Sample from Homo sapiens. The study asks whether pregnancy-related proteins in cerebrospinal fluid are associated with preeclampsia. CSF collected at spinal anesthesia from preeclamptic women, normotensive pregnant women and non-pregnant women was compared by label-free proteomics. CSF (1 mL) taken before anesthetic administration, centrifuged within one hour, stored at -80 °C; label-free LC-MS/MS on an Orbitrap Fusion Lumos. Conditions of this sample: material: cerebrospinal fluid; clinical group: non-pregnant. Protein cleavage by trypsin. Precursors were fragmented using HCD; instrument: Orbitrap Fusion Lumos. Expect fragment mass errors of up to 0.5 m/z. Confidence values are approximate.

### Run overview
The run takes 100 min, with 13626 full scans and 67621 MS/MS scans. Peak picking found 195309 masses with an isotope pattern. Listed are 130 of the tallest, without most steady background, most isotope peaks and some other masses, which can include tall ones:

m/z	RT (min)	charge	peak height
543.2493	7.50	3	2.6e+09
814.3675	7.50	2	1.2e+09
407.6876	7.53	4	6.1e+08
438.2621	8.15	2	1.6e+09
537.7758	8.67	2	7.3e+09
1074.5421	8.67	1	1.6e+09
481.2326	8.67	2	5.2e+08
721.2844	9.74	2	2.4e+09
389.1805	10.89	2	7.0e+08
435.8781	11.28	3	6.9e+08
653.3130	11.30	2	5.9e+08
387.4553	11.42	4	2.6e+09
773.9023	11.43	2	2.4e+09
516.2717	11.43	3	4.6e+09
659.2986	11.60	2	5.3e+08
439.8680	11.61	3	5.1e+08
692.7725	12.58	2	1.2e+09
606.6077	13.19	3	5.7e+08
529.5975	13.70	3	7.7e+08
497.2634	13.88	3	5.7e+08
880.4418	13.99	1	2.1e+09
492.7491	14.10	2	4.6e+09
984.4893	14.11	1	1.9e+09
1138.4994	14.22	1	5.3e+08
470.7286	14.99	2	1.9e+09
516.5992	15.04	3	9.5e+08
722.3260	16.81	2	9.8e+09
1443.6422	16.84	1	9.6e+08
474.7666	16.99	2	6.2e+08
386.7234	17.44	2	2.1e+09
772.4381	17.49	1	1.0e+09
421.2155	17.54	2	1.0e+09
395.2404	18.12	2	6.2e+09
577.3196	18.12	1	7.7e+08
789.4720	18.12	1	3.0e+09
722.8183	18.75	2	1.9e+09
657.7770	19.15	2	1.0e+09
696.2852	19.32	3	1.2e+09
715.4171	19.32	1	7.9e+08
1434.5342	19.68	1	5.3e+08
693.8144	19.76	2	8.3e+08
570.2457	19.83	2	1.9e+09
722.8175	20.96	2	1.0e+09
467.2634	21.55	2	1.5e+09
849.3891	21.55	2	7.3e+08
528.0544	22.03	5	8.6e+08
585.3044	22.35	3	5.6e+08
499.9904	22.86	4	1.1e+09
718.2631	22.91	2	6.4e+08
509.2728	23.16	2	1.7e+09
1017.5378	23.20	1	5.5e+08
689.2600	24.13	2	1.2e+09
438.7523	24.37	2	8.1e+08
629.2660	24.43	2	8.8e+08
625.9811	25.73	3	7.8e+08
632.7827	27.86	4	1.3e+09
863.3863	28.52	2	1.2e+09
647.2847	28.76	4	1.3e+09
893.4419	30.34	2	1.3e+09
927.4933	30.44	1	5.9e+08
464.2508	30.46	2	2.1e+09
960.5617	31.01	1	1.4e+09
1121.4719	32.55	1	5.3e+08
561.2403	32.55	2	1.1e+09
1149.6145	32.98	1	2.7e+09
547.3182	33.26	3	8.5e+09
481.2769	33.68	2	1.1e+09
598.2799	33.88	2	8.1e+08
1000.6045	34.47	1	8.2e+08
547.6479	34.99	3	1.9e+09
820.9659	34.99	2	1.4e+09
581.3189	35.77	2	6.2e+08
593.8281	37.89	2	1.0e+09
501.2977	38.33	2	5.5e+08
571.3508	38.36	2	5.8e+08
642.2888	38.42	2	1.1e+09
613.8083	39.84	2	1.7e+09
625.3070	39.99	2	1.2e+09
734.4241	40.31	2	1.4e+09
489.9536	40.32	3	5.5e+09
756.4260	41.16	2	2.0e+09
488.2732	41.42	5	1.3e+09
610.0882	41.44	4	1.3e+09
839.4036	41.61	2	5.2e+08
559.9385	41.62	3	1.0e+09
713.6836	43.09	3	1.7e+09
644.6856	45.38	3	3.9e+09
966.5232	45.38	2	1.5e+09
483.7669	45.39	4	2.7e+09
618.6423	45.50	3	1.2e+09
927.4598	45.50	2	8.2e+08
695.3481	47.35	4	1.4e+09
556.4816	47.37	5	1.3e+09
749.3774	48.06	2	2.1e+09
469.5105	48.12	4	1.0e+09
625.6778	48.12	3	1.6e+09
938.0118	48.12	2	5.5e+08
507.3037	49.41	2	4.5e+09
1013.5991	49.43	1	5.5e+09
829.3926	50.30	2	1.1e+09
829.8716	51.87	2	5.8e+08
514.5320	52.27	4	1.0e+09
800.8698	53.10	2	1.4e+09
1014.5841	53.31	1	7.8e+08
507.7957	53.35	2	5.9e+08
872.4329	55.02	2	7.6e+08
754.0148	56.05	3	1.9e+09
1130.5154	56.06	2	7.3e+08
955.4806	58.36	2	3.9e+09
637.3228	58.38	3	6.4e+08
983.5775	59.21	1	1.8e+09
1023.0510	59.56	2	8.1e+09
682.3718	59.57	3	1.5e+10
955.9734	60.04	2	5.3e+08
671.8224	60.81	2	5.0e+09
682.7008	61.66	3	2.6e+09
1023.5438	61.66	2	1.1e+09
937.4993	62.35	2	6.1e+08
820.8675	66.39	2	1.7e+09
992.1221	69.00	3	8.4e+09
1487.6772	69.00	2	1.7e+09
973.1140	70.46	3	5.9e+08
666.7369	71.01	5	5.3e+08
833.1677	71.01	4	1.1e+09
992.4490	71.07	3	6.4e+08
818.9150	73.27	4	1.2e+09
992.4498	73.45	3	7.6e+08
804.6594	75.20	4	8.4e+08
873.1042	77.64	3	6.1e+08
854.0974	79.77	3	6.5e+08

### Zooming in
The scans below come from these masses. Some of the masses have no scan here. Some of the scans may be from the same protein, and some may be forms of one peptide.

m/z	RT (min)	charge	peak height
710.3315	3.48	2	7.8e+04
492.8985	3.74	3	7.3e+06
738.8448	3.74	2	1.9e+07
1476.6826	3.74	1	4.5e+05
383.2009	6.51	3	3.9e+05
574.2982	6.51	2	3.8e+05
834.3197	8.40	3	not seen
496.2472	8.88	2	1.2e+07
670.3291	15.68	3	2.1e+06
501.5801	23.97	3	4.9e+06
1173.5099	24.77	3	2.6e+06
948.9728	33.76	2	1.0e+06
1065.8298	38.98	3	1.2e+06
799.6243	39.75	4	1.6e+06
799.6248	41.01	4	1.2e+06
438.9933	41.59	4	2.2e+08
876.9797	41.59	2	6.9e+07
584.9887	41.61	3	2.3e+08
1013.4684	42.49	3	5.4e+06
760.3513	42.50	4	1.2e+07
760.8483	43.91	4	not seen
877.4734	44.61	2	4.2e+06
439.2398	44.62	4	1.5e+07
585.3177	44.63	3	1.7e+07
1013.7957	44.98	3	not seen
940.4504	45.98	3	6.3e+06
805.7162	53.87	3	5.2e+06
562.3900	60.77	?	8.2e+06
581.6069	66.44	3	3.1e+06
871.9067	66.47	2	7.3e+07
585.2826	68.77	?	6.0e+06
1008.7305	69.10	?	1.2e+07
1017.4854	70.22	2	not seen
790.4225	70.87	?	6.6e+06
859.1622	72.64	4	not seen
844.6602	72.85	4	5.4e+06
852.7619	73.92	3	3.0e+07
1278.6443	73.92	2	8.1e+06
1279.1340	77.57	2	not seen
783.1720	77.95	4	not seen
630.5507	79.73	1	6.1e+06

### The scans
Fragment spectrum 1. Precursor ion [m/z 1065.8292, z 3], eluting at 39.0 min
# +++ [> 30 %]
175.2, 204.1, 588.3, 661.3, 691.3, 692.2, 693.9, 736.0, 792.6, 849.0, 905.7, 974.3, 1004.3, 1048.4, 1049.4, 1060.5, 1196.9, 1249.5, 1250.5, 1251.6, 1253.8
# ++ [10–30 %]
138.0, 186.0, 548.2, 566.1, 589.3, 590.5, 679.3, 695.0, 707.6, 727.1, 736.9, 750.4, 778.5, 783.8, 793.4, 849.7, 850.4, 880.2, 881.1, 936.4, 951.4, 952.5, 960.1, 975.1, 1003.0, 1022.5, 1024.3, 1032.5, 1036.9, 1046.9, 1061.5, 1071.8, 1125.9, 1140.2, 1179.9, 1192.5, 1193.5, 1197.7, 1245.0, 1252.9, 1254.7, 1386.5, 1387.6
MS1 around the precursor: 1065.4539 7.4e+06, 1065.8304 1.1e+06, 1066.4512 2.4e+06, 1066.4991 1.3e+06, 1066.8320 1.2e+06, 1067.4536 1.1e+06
Fragment annotation: y1 = 175.2; y6 = 691.3; y9 = 1048.4; y11 = 1192.5; y12 = 1249.5; y13 = 1386.5; y13^2 = 693.9; y14^2 = 750.4; b7 = 880.2; b8 = 951.4; b12^2 = 707.6; b13^2 = 736.0; b14^2 = 792.6; b15^2 = 849.0; b16^2 = 905.7; b17^2 = 974.3; b21^2 = 1140.2; b22^2 = 1196.9; b19-H2O^2 = 1036.9; y12 iso1 = 1250.5
Candidate sequences:
* RHQEAQ[Deamidated]EAC[Carbamidomethyl]SSQGLILHGSGMLLPC[Carbamidomethyl]GSDR, 50%
* RHQ[Deamidated]EAQEAC[Carbamidomethyl]SSQGLILHGSGMLLPC[Carbamidomethyl]GSDR, 35%
* RHQEAQEAC[Carbamidomethyl]SSQ[Deamidated]GLILHGSGMLLPC[Carbamidomethyl]GSDR, 5%

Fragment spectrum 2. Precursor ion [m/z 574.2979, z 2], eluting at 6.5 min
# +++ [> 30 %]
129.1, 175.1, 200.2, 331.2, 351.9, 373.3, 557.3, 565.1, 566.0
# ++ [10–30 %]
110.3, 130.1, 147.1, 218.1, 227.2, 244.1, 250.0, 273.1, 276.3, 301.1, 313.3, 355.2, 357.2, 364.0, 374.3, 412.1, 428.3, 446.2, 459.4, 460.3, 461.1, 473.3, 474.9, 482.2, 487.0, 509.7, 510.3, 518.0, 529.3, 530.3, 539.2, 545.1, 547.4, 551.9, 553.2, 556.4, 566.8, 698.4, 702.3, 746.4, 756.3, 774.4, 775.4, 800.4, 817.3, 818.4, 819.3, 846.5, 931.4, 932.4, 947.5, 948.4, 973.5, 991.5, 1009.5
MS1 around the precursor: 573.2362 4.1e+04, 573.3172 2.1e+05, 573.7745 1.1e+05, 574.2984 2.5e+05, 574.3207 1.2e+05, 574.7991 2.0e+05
Fragment annotation: y1 = 175.1; y3 = 460.3; y5 = 702.3; y5^2 = 351.9; y7 = 948.4; y7^2 = 474.9; b2 = 200.2; b4 = 446.2; b8 = 973.5; b4-H2O = 428.3; y2-H2O or b3-H2O = 313.3; y2 or b3 = 331.2; b7-NH3 or y6-NH3 = 800.4; b7 or y6 = 817.3; precursor-H2O^2 = 565.1
Candidate sequences:
* AKMDLEERR, 98%

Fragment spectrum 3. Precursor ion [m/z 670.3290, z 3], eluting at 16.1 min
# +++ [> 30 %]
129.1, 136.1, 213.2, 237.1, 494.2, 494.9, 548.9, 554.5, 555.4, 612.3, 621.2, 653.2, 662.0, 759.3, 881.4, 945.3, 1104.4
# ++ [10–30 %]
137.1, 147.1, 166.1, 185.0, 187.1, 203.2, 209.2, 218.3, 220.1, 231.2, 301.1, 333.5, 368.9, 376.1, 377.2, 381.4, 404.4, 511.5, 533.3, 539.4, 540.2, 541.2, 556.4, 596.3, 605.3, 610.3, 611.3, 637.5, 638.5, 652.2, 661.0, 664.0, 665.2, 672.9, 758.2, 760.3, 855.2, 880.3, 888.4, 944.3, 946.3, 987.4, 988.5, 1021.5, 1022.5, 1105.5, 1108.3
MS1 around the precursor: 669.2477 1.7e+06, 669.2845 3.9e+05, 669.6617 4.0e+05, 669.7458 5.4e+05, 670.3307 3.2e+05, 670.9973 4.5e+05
Fragment annotation: -
Candidate sequences: no peptide assigned

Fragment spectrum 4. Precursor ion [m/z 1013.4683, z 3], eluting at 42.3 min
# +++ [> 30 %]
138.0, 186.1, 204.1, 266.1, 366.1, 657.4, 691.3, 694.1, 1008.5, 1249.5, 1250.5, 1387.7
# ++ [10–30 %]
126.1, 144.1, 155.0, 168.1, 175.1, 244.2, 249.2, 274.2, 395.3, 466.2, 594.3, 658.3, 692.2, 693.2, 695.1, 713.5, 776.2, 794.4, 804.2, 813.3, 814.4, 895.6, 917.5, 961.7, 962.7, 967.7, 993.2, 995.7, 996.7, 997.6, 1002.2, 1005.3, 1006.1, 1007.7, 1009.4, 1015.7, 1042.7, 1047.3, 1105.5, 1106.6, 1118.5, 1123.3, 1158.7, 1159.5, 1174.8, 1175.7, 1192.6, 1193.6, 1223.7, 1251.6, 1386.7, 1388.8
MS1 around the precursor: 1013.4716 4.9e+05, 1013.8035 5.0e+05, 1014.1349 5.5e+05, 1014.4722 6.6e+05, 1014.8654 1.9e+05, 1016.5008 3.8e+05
Fragment annotation: y1 = 175.1; y6 = 691.3; y7 = 804.2; y8 = 917.5; y10 = 1105.5; y11 = 1192.6; y12 = 1249.5; y13 = 1386.7; y13^2 = 694.1; y21^2 = 1123.3; y22^2 = 1158.7; b2 = 266.1; b3 = 395.3; b4 = 466.2; b7 = 794.4; b12^2 = 657.4; b16^2 = 895.6; b18^2 = 967.7; b22^2 = 1174.8; b7-H2O = 776.2; b5 or y5 = 594.3; precursor-H2O^3 = 1007.7; y6 iso1 = 692.2; y12 iso1 = 1250.5
Candidate sequences:
* HQEAQEAC[Carbamidomethyl]SSQGLILHGSGMLLPC[Carbamidomethyl]GSDR, 99%

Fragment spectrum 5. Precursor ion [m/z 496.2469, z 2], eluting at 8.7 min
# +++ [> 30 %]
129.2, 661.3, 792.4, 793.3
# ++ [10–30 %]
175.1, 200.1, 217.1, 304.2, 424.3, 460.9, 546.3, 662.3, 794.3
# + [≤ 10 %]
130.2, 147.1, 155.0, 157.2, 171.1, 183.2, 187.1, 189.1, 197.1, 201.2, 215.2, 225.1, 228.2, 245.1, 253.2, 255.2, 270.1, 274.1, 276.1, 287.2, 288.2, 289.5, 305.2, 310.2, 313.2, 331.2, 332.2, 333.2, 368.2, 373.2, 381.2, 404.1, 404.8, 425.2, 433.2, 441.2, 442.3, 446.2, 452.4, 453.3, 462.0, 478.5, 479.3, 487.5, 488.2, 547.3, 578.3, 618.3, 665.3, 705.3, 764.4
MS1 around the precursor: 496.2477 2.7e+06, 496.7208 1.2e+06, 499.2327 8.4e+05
Relative to scan 2, this peptide measures about 156.10 Da lighter. The peaks in common include that scan's b2, b4 and y1. Shifted by that mass: that scan's y3 to 304.2 (y2 here), y5 to 546.3 (y4 here), y7 to 792.4 (y6 here).
Fragment annotation: y1 = 175.1; y2 = 304.2; y3 = 433.2; y4 = 546.3; y5 = 661.3; y6 = 792.4; y7^2 = 460.9; b2 = 200.1; b3 = 331.2; b4 = 446.2; y1-H2O = 157.2; b2-NH3 = 183.2; b3-H2O = 313.2; y4 iso1 = 547.3; y5 iso1 = 662.3; y6 iso1 = 793.3
Candidate sequences:
* AKMDLEER, 99%

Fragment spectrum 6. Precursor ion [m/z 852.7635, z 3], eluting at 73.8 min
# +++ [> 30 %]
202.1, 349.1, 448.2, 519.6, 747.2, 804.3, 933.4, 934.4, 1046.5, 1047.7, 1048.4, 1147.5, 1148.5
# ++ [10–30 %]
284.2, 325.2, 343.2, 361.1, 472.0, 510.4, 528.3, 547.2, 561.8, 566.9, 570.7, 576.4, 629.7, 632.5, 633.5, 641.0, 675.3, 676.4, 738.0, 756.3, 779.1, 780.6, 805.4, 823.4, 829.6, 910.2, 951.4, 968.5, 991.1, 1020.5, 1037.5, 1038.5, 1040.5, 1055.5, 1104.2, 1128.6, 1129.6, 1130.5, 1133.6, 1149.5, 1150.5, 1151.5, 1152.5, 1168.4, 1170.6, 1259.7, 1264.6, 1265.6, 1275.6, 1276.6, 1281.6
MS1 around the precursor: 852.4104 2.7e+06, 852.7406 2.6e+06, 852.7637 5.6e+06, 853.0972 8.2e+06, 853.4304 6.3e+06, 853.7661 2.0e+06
Fragment annotation: y3 = 361.1; y4 = 448.2; y5 = 547.2; y6 = 675.3; y7 = 804.3; y8 = 933.4; y9 = 1046.5; y10 = 1147.5; y11 = 1275.6; b8 = 968.5; b9 = 1055.5; b11 = 1281.6; b13^2 = 756.3; b7-NH3 = 823.4; b8-NH3 = 951.4; b9-H2O = 1037.5; b9-NH3 = 1038.5; b10-NH3 = 1151.5; b11-H2O^2 = 632.5; b9^2 or a5 = 528.3; y6 iso1 = 676.4; y7 iso1 = 805.4; y8 iso1 = 934.4; y10 iso1 = 1148.5; b10-NH3 iso1 = 1152.5; y11 iso1 = 1276.6
Candidate sequences:
* QALNEHFQSILQTLEEQVSGER, 99%

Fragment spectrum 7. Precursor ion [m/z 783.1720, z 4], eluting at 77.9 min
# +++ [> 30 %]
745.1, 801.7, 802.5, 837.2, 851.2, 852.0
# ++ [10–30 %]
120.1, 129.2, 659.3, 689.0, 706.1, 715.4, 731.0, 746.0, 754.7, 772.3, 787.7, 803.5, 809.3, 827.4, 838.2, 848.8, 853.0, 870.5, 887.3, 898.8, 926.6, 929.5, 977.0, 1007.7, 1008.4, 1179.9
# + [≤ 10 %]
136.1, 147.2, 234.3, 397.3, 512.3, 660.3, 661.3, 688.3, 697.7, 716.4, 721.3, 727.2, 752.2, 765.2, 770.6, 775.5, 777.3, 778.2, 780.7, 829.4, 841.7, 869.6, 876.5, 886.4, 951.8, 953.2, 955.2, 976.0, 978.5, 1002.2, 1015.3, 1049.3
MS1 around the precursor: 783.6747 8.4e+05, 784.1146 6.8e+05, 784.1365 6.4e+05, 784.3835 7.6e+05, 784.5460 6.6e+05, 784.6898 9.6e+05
Fragment annotation: y1 = 147.2; y4 = 512.3; y5 = 659.3; y6 = 772.3; y7 = 886.4; y8 = 1015.3; y12^2 = 715.4; y13^2 = 765.2; b7 = 887.3; b11^2 = 688.3; b12^2 = 745.1; b13^2 = 801.7; b14^2 = 851.2; b17^2 = 1007.7; b20^2 = 1179.9; imm(F) = 120.1
Candidate sequences:
* TIVRFNRPFLMIIVPTDTQ[Deamidated]NIFFMSK, 70%
* TIVRFNRPFLMIIVPTDTQN[Deamidated]IFFMSK, 30%

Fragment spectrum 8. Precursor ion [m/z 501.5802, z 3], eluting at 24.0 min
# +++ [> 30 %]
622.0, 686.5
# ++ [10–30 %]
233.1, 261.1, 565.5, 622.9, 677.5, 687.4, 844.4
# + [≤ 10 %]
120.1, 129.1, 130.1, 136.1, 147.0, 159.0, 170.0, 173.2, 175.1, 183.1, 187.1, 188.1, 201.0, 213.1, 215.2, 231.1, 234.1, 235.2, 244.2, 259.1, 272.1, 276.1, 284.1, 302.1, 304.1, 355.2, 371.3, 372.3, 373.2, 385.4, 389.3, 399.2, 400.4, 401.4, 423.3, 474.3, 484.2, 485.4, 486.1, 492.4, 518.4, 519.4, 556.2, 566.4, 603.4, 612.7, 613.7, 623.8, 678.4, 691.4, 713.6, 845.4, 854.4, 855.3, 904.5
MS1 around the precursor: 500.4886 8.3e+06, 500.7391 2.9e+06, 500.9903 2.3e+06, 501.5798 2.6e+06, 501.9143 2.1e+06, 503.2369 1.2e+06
Fragment annotation: y1 = 175.1; y2 = 276.1; y3 = 389.3; y8 = 844.4; y10^2 = 565.5; y11^2 = 622.0; y12^2 = 686.5; b2 = 261.1; b3^2 = 188.1; y12-H2O^2 = 677.5; a2 = 233.1; y8 iso1 = 845.4
Candidate sequences:
* MELERPGGN[Deamidated]EITR, 90%

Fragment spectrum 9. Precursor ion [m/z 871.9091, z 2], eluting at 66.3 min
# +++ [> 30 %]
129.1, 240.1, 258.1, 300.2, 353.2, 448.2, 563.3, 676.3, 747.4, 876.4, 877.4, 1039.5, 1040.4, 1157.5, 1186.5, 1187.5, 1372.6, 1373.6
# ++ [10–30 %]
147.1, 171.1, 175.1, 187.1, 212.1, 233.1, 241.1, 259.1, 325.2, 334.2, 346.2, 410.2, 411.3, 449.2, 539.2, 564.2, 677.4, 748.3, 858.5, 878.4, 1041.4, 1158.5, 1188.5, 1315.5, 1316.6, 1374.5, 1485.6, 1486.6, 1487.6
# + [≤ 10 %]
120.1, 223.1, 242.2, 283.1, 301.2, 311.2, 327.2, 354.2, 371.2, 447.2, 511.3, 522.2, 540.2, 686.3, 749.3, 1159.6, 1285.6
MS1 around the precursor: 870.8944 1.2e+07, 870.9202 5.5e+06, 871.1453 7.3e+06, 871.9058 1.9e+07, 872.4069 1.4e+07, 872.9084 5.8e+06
Fragment annotation: y1 = 175.1; y3 = 448.2; y4 = 563.3; y5 = 676.3; y6 = 747.4; y7 = 876.4; y8 = 1039.5; y9 = 1186.5; y10 = 1315.5; y11 = 1372.6; y12 = 1485.6; b2 = 258.1; b3 = 371.2; y8-H2O^2 = 511.3; b2-H2O = 240.1; b3-H2O = 353.2; b4-H2O = 410.2; b5-H2O = 539.2; b6-H2O = 686.3; imm(F) = 120.1; y3 iso1 = 449.2; y4 iso1 = 564.2; y5 iso1 = 677.4; y6 iso1 = 748.3; y7 iso1 = 877.4; y8 iso1 = 1040.4; y9 iso1 = 1187.5; y10 iso1 = 1316.6; y11 iso1 = 1373.6; y12 iso1 = 1486.6
Candidate sequences:
* EQLGEFYEALDC[Carbamidomethyl]LR, 99%

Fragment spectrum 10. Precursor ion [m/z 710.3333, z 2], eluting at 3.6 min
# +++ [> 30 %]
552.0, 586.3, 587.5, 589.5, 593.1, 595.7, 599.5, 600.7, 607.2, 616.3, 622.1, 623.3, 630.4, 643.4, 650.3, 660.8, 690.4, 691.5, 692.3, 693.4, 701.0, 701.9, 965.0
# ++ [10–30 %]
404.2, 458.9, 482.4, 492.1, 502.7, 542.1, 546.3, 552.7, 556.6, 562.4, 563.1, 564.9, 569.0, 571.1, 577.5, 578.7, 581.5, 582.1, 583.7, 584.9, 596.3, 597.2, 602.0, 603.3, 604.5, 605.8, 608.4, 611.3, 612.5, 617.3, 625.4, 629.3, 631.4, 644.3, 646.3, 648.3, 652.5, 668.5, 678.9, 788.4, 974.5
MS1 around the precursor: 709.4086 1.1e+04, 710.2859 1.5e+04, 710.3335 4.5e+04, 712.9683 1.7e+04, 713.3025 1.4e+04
Fragment annotation: y3 = 404.2; y5 = 630.4; y7 = 788.4; y9 = 974.5; y10^2 = 552.0; y11^2 = 616.3; y5 iso1 = 631.4
Candidate sequences:
* STEQDAASPEKEK, 98%

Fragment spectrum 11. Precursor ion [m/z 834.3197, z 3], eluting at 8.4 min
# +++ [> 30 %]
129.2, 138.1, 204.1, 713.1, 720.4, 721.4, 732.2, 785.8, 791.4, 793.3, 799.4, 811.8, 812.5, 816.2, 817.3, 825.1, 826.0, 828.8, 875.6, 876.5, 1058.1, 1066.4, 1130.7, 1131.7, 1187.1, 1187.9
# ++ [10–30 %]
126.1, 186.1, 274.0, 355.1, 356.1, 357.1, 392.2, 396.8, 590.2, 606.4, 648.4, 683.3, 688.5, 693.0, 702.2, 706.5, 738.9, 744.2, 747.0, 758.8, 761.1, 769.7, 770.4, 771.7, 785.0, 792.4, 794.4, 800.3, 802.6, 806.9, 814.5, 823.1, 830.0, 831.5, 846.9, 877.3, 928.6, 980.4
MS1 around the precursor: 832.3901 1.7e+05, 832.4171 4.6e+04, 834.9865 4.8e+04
Fragment annotation: y3 = 392.2; y6^2 = 396.8; y19^2 = 1130.7; y20^2 = 1187.1; b3^2 = 186.1; b6 = 702.2; b7 = 831.5
Candidate sequences:
* KLEC[Carbamidomethyl]NGENDC[Carbamidomethyl]GDN[Deamidated]SDERDC[Carbamidomethyl]GR, 15%
* KLEC[Carbamidomethyl]N[Deamidated]GENDC[Carbamidomethyl]GDNSDERDC[Carbamidomethyl]GR, 15%

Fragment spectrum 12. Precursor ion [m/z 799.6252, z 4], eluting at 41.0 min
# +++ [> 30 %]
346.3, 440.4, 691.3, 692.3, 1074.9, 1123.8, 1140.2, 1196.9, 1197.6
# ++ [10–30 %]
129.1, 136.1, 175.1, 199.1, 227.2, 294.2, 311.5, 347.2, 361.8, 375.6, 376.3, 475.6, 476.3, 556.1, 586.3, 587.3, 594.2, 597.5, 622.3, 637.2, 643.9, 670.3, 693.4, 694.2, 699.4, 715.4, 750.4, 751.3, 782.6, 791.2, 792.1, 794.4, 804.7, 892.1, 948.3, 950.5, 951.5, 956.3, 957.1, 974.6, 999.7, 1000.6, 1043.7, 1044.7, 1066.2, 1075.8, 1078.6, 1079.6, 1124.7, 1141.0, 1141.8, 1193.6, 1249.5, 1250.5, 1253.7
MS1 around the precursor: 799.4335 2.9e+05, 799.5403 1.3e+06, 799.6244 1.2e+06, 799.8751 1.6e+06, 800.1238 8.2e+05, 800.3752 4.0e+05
Relative to scan 4, this peptide measures about 157.09 Da heavier. Shared peaks include that scan's y1, y6 and y12.
Fragment annotation: y1 = 175.1; y5 = 594.2; y6 = 691.3; y6^2 = 346.3; y12 = 1249.5; y14^2 = 750.4; y17^2 = 892.1; y18^2 = 956.3; y19^2 = 999.7; b2 = 294.2; b5 = 622.3; b8^2 = 476.3; b9^2 = 556.1; b20^2 = 1074.9; b21^2 = 1140.2; b22^2 = 1196.9; a1 = 129.1; y6 iso1 = 692.3; y12 iso1 = 1250.5
Candidate sequences:
* RHQEAQ[Deamidated]EAC[Carbamidomethyl]SSQGLILHGSGMLLPC[Carbamidomethyl]GSDR, 50%
* RHQEAQEAC[Carbamidomethyl]SSQ[Deamidated]GLILHGSGMLLPC[Carbamidomethyl]GSDR, 25%
* RHQ[Deamidated]EAQEAC[Carbamidomethyl]SSQGLILHGSGMLLPC[Carbamidomethyl]GSDR, 5%

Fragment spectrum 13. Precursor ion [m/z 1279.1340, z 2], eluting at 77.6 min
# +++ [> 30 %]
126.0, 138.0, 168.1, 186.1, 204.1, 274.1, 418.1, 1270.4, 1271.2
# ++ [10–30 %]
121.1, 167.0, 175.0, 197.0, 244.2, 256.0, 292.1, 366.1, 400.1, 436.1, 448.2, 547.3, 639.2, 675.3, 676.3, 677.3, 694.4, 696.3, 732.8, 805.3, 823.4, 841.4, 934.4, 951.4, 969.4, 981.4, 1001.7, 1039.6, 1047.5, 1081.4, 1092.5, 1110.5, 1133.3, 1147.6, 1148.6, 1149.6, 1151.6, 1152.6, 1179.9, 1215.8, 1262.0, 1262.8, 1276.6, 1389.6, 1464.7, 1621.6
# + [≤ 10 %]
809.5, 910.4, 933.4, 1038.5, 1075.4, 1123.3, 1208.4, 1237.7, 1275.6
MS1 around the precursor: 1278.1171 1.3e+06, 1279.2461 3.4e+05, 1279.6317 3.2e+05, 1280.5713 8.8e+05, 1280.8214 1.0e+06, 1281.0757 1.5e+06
Relative to scan 6, the neutral mass is about 0.98 Da heavier. Recurring here: scan 6's y4, y5, y6, y8, y10 and y11.
Fragment annotation: y1 = 175.0; y4 = 448.2; y5 = 547.3; y6 = 675.3; y8 = 933.4; y10 = 1147.6; y11 = 1275.6; y19^2 = 1123.3; y20^2 = 1179.9; b6 = 694.4; b7 = 841.4; b8 = 969.4; b6-H2O = 676.3; b7-H2O = 823.4; b8-H2O = 951.4; b9-H2O = 1038.5; b9-NH3 = 1039.6; b10-H2O = 1151.6; a4 = 400.1; precursor-H2O^2 = 1270.4
Candidate sequences:
* QALN[Deamidated]EHFQSILQTLEEQVSGER, 60%
* QALNEHFQSILQTLEEQ[Deamidated]VSGER, 25%
* Q[Deamidated]ALNEHFQSILQTLEEQVSGER, 5%

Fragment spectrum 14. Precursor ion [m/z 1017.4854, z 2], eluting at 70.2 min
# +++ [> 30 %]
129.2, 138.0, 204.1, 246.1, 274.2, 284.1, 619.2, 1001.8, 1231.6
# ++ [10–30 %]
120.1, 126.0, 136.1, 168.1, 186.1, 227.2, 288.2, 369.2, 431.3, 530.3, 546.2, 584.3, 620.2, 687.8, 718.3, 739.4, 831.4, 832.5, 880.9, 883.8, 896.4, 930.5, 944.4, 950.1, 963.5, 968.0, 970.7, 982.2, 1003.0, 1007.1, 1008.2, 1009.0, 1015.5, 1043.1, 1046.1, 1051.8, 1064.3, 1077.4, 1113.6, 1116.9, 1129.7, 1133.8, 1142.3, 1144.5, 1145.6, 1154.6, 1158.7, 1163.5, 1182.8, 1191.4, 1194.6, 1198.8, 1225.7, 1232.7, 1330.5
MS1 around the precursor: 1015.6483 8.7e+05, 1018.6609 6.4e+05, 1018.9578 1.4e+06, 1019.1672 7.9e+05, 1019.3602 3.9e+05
Fragment annotation: -
Candidate sequences: no confident match

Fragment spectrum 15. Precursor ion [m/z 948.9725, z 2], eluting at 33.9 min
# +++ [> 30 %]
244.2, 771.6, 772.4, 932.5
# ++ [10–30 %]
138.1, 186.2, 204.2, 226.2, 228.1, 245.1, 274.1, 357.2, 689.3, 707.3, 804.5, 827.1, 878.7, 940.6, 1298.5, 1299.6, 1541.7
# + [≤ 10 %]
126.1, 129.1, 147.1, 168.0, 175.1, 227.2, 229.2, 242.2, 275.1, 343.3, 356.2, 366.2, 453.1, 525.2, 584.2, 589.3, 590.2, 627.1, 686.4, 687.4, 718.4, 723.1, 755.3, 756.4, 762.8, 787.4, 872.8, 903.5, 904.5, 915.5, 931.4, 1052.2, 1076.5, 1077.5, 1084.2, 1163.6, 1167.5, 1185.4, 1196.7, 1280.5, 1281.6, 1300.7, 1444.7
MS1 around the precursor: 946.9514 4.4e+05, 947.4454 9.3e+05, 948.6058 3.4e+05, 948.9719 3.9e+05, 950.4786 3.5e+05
Fragment annotation: y1 = 147.1; y2 = 244.2; y3 = 357.2; y5 = 589.3; y6 = 686.4; y7 = 787.4; y13 = 1444.7; y13^2 = 723.1; y14 = 1541.7; y14^2 = 771.6; b3 = 228.1; b4 = 356.2; b5 = 453.1; y1-H2O = 129.1; y2-H2O = 226.2; a13 = 1280.5
Candidate sequences:
* GGLQPPDSKDDTPMTLPK, 99%

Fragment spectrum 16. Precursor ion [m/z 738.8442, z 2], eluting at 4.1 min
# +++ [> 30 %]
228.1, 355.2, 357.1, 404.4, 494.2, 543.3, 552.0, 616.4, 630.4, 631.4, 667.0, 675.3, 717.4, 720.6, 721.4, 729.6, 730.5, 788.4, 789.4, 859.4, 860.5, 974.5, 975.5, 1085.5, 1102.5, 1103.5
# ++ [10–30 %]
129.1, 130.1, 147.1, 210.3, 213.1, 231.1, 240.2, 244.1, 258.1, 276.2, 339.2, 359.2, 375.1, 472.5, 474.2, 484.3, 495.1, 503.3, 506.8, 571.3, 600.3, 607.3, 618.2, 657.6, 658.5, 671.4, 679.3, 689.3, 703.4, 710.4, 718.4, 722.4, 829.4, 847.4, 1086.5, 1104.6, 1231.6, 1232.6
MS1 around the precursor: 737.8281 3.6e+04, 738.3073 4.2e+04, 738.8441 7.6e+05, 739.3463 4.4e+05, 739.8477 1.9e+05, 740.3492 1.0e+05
Against scan 10, this peptide measures about 57.02 Da heavier. Shared peaks include scan 10's y3, y5, y7, y9, y10^2 and y11^2.
Fragment annotation: y1 = 147.1; y2 = 276.2; y3 = 404.4; y5 = 630.4; y6 = 717.4; y7 = 788.4; y8 = 859.4; y9 = 974.5; y10 = 1102.5; y10^2 = 552.0; y11 = 1231.6; y11^2 = 616.4; y12^2 = 667.0; y13^2 = 710.4; b4 = 375.1; b5 = 503.3; b6 = 618.2; b7 = 689.3; b9 = 847.4; y1-H2O = 129.1; y2-H2O = 258.1; b3-H2O = 228.1; b4-H2O = 357.1; b6-H2O = 600.3; b9-H2O = 829.4; precursor-H2O^2 = 729.6; y5 iso1 = 631.4; y6 iso1 = 718.4; y7 iso1 = 789.4; y8 iso1 = 860.5; y9 iso1 = 975.5; y10 iso1 = 1103.5; y11 iso1 = 1232.6
Candidate sequences:
* GSTEQDAASPEKEK, 99%

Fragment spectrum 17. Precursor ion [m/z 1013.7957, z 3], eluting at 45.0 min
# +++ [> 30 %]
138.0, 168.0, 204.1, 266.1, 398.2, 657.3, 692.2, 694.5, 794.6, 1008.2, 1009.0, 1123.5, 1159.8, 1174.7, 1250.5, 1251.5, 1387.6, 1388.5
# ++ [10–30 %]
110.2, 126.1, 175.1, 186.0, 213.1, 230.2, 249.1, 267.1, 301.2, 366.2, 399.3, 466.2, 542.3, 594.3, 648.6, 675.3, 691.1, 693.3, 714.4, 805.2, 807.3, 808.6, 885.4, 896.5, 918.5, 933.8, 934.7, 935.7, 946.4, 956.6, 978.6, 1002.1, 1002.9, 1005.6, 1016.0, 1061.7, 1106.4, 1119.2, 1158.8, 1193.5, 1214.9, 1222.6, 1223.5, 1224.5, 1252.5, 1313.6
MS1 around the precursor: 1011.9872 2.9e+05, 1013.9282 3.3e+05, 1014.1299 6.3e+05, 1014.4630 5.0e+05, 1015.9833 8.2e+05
Fragment annotation: -
Candidate sequences: no peptide assigned

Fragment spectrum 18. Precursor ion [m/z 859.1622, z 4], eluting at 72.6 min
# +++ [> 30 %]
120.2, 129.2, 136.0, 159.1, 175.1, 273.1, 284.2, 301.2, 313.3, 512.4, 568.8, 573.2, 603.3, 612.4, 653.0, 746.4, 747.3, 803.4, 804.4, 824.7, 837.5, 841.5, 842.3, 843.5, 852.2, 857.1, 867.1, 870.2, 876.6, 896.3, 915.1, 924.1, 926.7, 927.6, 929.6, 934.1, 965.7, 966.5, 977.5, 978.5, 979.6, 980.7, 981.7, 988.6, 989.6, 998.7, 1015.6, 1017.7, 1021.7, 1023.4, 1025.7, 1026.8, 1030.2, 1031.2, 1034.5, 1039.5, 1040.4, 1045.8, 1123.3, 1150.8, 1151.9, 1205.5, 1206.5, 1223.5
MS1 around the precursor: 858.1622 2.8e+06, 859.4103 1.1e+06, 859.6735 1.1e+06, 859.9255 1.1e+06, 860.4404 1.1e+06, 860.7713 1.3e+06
Fragment annotation: y1 = 175.1; y6 = 747.3; y7 = 876.6; y8 = 1039.5; y19^2 = 1150.8; y23^3 = 926.7; b2 = 301.2; a2 = 273.1; imm(F) = 120.2; imm(Y) = 136.0; imm(W) = 159.1; y8 iso1 = 1040.4
Candidate sequences:
* NWGLSVYADKPETTKEQ[Deamidated]LGEFYEALDC[Carbamidomethyl]LR, 45%
* NWGLSVYADKPETTKEQLGEFYEALDC[Carbamidomethyl]LR with an M+1 precursor, 10%

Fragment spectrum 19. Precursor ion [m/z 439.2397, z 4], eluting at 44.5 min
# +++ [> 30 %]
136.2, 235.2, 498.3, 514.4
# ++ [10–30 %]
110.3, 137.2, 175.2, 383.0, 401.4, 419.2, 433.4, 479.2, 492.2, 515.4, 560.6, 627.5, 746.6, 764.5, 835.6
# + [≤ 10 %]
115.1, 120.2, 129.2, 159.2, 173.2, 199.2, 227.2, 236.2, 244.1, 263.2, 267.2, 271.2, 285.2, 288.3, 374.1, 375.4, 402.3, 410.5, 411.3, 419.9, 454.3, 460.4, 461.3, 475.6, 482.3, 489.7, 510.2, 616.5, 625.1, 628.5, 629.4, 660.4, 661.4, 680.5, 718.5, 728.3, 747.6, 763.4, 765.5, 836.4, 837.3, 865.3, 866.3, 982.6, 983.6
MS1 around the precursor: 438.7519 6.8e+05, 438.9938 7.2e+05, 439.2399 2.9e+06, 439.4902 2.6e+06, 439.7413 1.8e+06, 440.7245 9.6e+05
Fragment annotation: y1 = 175.2; y2 = 288.3; y3 = 401.4; y4 = 514.4; y5 = 627.5; y6 = 764.5; y6^2 = 383.0; y7 = 835.6; y8 = 982.6; y9^2 = 560.6; y10^2 = 625.1; y12^3 = 479.2; y13^2 = 746.6; y13^3 = 498.3; b2 = 263.2; b8^2 = 460.4; y2-NH3 = 271.2; a2 = 235.2; y8^2 or y13-H2O^3 = 492.2; imm(H) = 110.3; imm(F) = 120.2; imm(Y) = 136.2; y3 iso1 = 402.3; y4 iso1 = 515.4; y5 iso1 = 628.5; y6 iso1 = 765.5; y7 iso1 = 836.4; y8 iso1 = 983.6
Candidate sequences:
* YVGGQ[Deamidated]EHFAHLLILR, 90%

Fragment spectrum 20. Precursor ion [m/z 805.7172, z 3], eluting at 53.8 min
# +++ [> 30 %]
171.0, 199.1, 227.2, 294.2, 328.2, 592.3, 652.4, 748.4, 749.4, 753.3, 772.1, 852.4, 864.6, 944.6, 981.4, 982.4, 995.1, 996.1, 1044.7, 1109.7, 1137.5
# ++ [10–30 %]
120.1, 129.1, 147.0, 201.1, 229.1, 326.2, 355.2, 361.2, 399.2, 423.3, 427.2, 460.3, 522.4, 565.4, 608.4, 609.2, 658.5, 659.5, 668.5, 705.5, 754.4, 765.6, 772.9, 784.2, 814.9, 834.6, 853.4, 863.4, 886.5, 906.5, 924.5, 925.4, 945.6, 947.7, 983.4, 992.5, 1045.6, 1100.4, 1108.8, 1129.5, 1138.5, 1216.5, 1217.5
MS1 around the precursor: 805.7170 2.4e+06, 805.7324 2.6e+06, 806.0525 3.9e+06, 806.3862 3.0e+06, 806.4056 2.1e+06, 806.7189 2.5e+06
Fragment annotation: y1 = 147.0; y2 = 294.2; y3 = 423.3; y4 = 522.4; y6 = 748.4; y7 = 863.4; y8 = 992.5; y9 = 1129.5; y9^2 = 565.4; y10 = 1216.5; y10^2 = 609.2; y11^2 = 658.5; y13^2 = 765.6; y14^2 = 814.9; y15^2 = 864.6; y16^2 = 944.6; y17^2 = 995.1; y18^2 = 1044.7; y20^3 = 772.1; b2 = 199.1; b3 = 328.2; b4 = 427.2; b8 = 886.5; b10 = 1100.4; b15^2 = 834.6; b17^2 = 947.7; y1-H2O = 129.1; a2 = 171.0; a4 = 399.2; imm(F) = 120.1; y6 iso1 = 749.4; y10 iso1 = 1217.5
Candidate sequences:
* TPEVTC[Carbamidomethyl]VVVDVSHEDPEVQ[Deamidated]FK, 99%

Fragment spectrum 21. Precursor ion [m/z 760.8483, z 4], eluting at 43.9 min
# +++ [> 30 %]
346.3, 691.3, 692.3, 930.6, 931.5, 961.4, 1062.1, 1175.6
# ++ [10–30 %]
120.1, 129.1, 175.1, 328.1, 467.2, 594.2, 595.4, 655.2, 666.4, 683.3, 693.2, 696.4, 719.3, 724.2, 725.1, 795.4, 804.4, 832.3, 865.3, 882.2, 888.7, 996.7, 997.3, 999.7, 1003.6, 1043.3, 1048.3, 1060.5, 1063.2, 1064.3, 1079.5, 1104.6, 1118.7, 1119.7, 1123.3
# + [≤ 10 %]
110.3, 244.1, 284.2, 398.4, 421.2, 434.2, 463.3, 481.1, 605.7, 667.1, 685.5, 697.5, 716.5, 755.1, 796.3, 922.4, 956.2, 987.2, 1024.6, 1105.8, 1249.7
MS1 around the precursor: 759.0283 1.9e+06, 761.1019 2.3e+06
Fragment annotation: y1 = 175.1; y4 = 434.2; y5 = 594.2; y6 = 691.3; y6^2 = 346.3; y7 = 804.4; y12 = 1249.7; y18^2 = 956.2; y19^2 = 999.7; y20^2 = 1043.3; y21^2 = 1123.3; b4 = 467.2; b6 = 724.2; b7 = 795.4; b7^2 = 398.4; b19^2 = 996.7; b20^2 = 1062.1; b21^2 = 1118.7; y6 iso1 = 692.3; b7 iso1 = 796.3
Candidate sequences:
* HQ[Deamidated]EAQEAC[Carbamidomethyl]SSQGLILHGSGMLLPC[Carbamidomethyl]GSDR with an M+1 precursor, 80%
* HQEAQ[Deamidated]EAC[Carbamidomethyl]SSQGLILHGSGMLLPC[Carbamidomethyl]GSDR with an M+1 precursor, 10%

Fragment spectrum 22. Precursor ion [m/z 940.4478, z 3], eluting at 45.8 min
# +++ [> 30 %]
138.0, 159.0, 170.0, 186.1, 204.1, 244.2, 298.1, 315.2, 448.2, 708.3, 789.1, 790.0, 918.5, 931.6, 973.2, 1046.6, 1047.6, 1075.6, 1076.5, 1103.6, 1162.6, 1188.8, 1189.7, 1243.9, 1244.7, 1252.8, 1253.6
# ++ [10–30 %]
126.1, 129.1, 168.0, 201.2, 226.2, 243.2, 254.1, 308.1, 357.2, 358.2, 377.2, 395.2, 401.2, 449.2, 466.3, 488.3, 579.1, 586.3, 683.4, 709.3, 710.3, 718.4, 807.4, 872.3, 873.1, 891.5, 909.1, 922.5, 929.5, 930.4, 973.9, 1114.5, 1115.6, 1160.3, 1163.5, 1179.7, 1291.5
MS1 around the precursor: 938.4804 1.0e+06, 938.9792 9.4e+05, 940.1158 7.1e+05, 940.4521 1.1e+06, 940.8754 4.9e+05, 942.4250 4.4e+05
Fragment annotation: y9 = 1114.5; y15^2 = 929.5; y16^2 = 973.2; y17^2 = 1046.6; y19^2 = 1160.3; y20^2 = 1188.8; y21^2 = 1252.8; b2 = 315.2; y1-H2O = 129.1; y20-H2O^2 = 1179.7; b6-NH3 = 710.3; a5 = 586.3; imm(W) = 159.0
Candidate sequences:
* WQQGNIFSC[Carbamidomethyl]SVMHEALHNRFTQK with an M+1 precursor, 40%
* WQQGNIFSC[Carbamidomethyl]SVMHEALHNRFTQ[Deamidated]K, 35%
* WQQGNIFSC[Carbamidomethyl]SVMHEALHN[Deamidated]RFTQK, 10%

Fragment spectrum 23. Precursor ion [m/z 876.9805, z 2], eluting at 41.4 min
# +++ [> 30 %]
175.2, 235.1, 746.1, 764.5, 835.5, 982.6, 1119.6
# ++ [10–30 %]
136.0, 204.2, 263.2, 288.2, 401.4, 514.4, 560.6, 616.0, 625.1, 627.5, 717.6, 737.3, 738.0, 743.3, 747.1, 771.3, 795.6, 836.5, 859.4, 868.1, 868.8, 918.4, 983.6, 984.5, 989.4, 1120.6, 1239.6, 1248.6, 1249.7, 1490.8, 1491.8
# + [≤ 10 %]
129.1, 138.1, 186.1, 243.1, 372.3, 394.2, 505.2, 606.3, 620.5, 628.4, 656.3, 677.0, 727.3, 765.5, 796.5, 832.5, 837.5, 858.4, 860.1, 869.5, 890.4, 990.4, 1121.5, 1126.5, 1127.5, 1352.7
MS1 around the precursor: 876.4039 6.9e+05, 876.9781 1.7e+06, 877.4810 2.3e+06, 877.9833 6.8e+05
Relative to scan 19, the neutral mass is about 0.98 Da lighter. Recurring here: scan 19's y3, y4, y5, y6, y7, y8, y9^2 and y10^2.
Fragment annotation: y1 = 175.2; y2 = 288.2; y3 = 401.4; y4 = 514.4; y5 = 627.5; y6 = 764.5; y7 = 835.5; y8 = 982.6; y9 = 1119.6; y9^2 = 560.6; y10 = 1248.6; y10^2 = 625.1; y12^2 = 717.6; y13 = 1490.8; y13^2 = 746.1; y14^2 = 795.6; b2 = 263.2; b5 = 505.2; b7 = 771.3; b8 = 918.4; b9 = 989.4; b10 = 1126.5; b11 = 1239.6; b11^2 = 620.5; b12 = 1352.7; b12^2 = 677.0; y10-H2O^2 = 616.0; a2 = 235.1; a6 = 606.3; a7 = 743.3; a8 = 890.4; precursor-H2O^2 = 868.1; y5 iso1 = 628.4; y6 iso1 = 765.5; y7 iso1 = 836.5; y8 iso1 = 983.6; b9 iso1 = 990.4; y9 iso1 = 1120.6; b10 iso1 = 1127.5; y10 iso1 = 1249.7; y13 iso1 = 1491.8
Candidate sequences:
* YVGGQEHFAHLLILR, 99%

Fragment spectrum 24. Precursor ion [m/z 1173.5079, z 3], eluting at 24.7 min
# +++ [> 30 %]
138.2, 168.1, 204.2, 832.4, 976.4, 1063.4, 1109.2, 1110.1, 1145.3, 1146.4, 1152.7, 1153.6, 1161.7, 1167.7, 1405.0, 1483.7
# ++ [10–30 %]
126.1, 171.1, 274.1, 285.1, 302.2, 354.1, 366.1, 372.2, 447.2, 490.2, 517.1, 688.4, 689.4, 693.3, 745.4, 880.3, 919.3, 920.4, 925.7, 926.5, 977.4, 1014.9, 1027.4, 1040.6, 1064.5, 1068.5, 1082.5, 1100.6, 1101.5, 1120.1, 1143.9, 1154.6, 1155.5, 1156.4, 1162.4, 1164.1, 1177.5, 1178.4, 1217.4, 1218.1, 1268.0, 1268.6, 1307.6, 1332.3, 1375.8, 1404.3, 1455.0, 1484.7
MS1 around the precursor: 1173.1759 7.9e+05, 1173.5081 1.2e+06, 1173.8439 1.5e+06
Fragment annotation: y4 = 447.2; y7 = 688.4; y8 = 745.4; y9 = 832.4; y10 = 919.3; y11 = 976.4; y12 = 1063.4; y13 = 1177.5; y20^2 = 925.7; y23^2 = 1109.2; y24^2 = 1152.7; y25^2 = 1217.4; y26^2 = 1268.0; y27^2 = 1332.3; y28^2 = 1375.8; y29^2 = 1404.3; b4-H2O = 285.1; b5-H2O = 372.2; b8-H2O = 693.3; y7 iso1 = 689.4; y10 iso1 = 920.4; y11 iso1 = 977.4; y12 iso1 = 1064.5
Candidate sequences:
* GGSTSYGTGSETESPRNPSSAGSWNSGSSGPGSTGNR with an M+1 precursor, 40%
* GGSTSYGTGSETESPRNPSSAGSWN[Deamidated]SGSSGPGSTGNR, 25%
* GGSTSYGTGSETESPRN[Deamidated]PSSAGSWNSGSSGPGSTGNR, 15%

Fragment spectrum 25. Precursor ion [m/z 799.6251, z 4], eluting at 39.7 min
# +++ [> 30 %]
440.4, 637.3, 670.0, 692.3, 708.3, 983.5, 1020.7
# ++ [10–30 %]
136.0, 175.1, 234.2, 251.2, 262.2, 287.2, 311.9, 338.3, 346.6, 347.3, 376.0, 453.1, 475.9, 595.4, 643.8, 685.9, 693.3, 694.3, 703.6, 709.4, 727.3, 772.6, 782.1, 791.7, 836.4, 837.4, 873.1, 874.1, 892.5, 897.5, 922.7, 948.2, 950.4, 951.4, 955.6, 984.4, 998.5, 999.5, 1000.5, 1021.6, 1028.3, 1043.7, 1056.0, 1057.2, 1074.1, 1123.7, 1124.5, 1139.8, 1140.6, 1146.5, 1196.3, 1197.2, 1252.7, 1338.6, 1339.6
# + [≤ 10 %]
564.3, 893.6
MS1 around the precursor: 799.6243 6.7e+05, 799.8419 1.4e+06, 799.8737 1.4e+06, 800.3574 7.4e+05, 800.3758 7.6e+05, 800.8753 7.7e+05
Fragment annotation: y5 = 595.4; y6 = 692.3; y17^2 = 892.5; y20^2 = 1043.7; y21^2 = 1123.7; b5^2 = 311.9; b6^2 = 376.0; b7^2 = 440.4; b8 = 950.4; b8^2 = 475.9; b20^2 = 1074.1; b21^2 = 1139.8; b22^2 = 1196.3; b23^2 = 1252.7; y6 iso1 = 693.3; b8 iso1 = 951.4
Candidate sequences:
* RHQEAQEAC[Carbamidomethyl]SSQGLILHGSGMLLPC[Carbamidomethyl]GSDR[Deamidated], 30%

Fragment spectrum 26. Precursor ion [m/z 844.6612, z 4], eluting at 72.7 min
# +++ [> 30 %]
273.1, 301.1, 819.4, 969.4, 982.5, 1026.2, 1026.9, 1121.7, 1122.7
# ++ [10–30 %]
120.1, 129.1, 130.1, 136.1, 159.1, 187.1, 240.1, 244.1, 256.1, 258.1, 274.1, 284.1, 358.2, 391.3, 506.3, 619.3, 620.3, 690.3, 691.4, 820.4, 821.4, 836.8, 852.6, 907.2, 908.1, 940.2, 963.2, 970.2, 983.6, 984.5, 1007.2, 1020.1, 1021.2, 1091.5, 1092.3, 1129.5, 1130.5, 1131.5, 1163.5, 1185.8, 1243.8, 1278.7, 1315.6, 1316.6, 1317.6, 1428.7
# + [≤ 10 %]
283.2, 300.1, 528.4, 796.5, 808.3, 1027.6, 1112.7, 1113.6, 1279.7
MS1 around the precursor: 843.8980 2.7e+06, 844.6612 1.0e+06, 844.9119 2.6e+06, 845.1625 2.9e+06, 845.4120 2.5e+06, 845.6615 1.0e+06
Fragment annotation: y3 = 391.3; y4 = 506.3; y5 = 619.3; y6 = 690.3; y7 = 819.4; y8 = 982.5; y9 = 1129.5; y11 = 1315.6; y12 = 1428.7; y19^2 = 1121.7; y20^2 = 1185.8; y22^2 = 1278.7; y24^3 = 940.2; y25^3 = 969.4; y27^3 = 1026.2; b2 = 301.1; b3 = 358.2; b2-H2O = 283.2; b2-NH3 = 284.1; a2 = 273.1; y23^3 or y15^2 = 907.2; imm(F) = 120.1; imm(Y) = 136.1; imm(W) = 159.1; y5 iso1 = 620.3; y6 iso1 = 691.4; y8 iso1 = 983.6; y11 iso1 = 1316.6
Candidate sequences:
* NWGLSVYADKPETTKEQLGEFYEALDCLR, 99%

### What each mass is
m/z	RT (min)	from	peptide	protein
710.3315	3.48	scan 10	STEQDAASPEKEK	APLP1
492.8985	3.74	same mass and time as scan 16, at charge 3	GSTEQDAASPEKEK	APLP1
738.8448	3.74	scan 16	GSTEQDAASPEKEK	APLP1
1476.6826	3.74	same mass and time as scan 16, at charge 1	GSTEQDAASPEKEK	APLP1
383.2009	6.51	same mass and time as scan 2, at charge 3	AKMDLEERR	APLP1
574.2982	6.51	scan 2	AKMDLEERR	APLP1
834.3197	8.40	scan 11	KLEC[Carbamidomethyl]NGENDC[Carbamidomethyl]GDN[Deamidated]SDERDC[Carbamidomethyl]GR (only a guess)	C6, if the peptide is right
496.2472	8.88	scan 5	AKMDLEER	APLP1
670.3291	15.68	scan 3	not assigned	-
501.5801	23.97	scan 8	MELERPGGN[Deamidated]EITR	FGA
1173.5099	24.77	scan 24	GGSTSYGTGSETESPRNPSSAGSWNSGSSGPGSTGNR with an M+1 precursor (modification uncertain)	FGA
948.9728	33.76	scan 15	GGLQPPDSKDDTPMTLPK	APLP1
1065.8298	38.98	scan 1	RHQEAQ[Deamidated]EAC[Carbamidomethyl]SSQGLILHGSGMLLPC[Carbamidomethyl]GSDR (site uncertain)	APLP1
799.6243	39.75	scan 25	RHQEAQEAC[Carbamidomethyl]SSQGLILHGSGMLLPC[Carbamidomethyl]GSDR[Deamidated] (only a guess)	APLP1, if the peptide is right
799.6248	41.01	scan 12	RHQEAQ[Deamidated]EAC[Carbamidomethyl]SSQGLILHGSGMLLPC[Carbamidomethyl]GSDR (uncertain)	APLP1, if the peptide is right
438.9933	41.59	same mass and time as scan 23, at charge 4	YVGGQEHFAHLLILR	ORM1
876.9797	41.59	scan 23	YVGGQEHFAHLLILR	ORM1
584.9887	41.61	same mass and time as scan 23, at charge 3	YVGGQEHFAHLLILR	ORM1
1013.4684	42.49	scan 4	HQEAQEAC[Carbamidomethyl]SSQGLILHGSGMLLPC[Carbamidomethyl]GSDR	APLP1
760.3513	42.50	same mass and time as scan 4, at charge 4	HQEAQEAC[Carbamidomethyl]SSQGLILHGSGMLLPC[Carbamidomethyl]GSDR	APLP1
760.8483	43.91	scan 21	HQ[Deamidated]EAQEAC[Carbamidomethyl]SSQGLILHGSGMLLPC[Carbamidomethyl]GSDR with an M+1 precursor (uncertain)	APLP1
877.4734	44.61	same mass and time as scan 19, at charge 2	YVGGQ[Deamidated]EHFAHLLILR	ORM1
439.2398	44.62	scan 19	YVGGQ[Deamidated]EHFAHLLILR	ORM1
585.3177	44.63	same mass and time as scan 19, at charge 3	YVGGQ[Deamidated]EHFAHLLILR	ORM1
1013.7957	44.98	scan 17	not assigned	-
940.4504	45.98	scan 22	WQQGNIFSC[Carbamidomethyl]SVMHEALHNRFTQK with an M+1 precursor (modification uncertain)	IGHG3
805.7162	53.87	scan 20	TPEVTC[Carbamidomethyl]VVVDVSHEDPEVQ[Deamidated]FK	IGHG3
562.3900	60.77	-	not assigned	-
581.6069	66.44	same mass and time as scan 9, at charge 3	EQLGEFYEALDC[Carbamidomethyl]LR	ORM1
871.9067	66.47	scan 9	EQLGEFYEALDC[Carbamidomethyl]LR	ORM1
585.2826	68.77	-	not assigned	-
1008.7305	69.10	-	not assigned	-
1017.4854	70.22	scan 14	not assigned	-
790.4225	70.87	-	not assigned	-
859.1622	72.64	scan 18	NWGLSVYADKPETTKEQ[Deamidated]LGEFYEALDC[Carbamidomethyl]LR (only a guess)	ORM1, if the peptide is right
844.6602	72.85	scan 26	NWGLSVYADKPETTKEQLGEFYEALDCLR	ORM1
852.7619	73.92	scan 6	QALNEHFQSILQTLEEQVSGER	APLP1
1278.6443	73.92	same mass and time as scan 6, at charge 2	QALNEHFQSILQTLEEQVSGER	APLP1
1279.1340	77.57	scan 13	QALN[Deamidated]EHFQSILQTLEEQVSGER (site uncertain)	APLP1
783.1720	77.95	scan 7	TIVRFNRPFLMIIVPTDTQ[Deamidated]NIFFMSK (site uncertain)	SERPINA3
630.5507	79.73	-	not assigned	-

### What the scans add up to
- Scans 1, 2, 4, 5, 6, 10, 13, 15, 16 and 21: 8 peptides of Amyloid beta precursor like protein 1 (APLP1, P51693). These scans cover residues 173-201, 313-321, 348-369 and 508-539 of its 650 residues. Scans 12 and 25 may belong here too.
- Scans 8 and 24: 2 peptides of Fibrinogen alpha chain (FGA, P02671). These scans cover residues 259-308 of its 866 residues.
- Scans 9, 19, 23 and 26: 3 peptides of Alpha-1-acid glycoprotein 1 (ORM1, P02763). These scans cover residues 109-123 and 139-167 of its 201 residues. Scan 18 may belong here too.
- Scans 20 and 22: 2 peptides of Immunoglobulin heavy constant gamma 3 (IGHG3, P01860). These scans cover residues 186-206 and 347-369 of its 446 residues.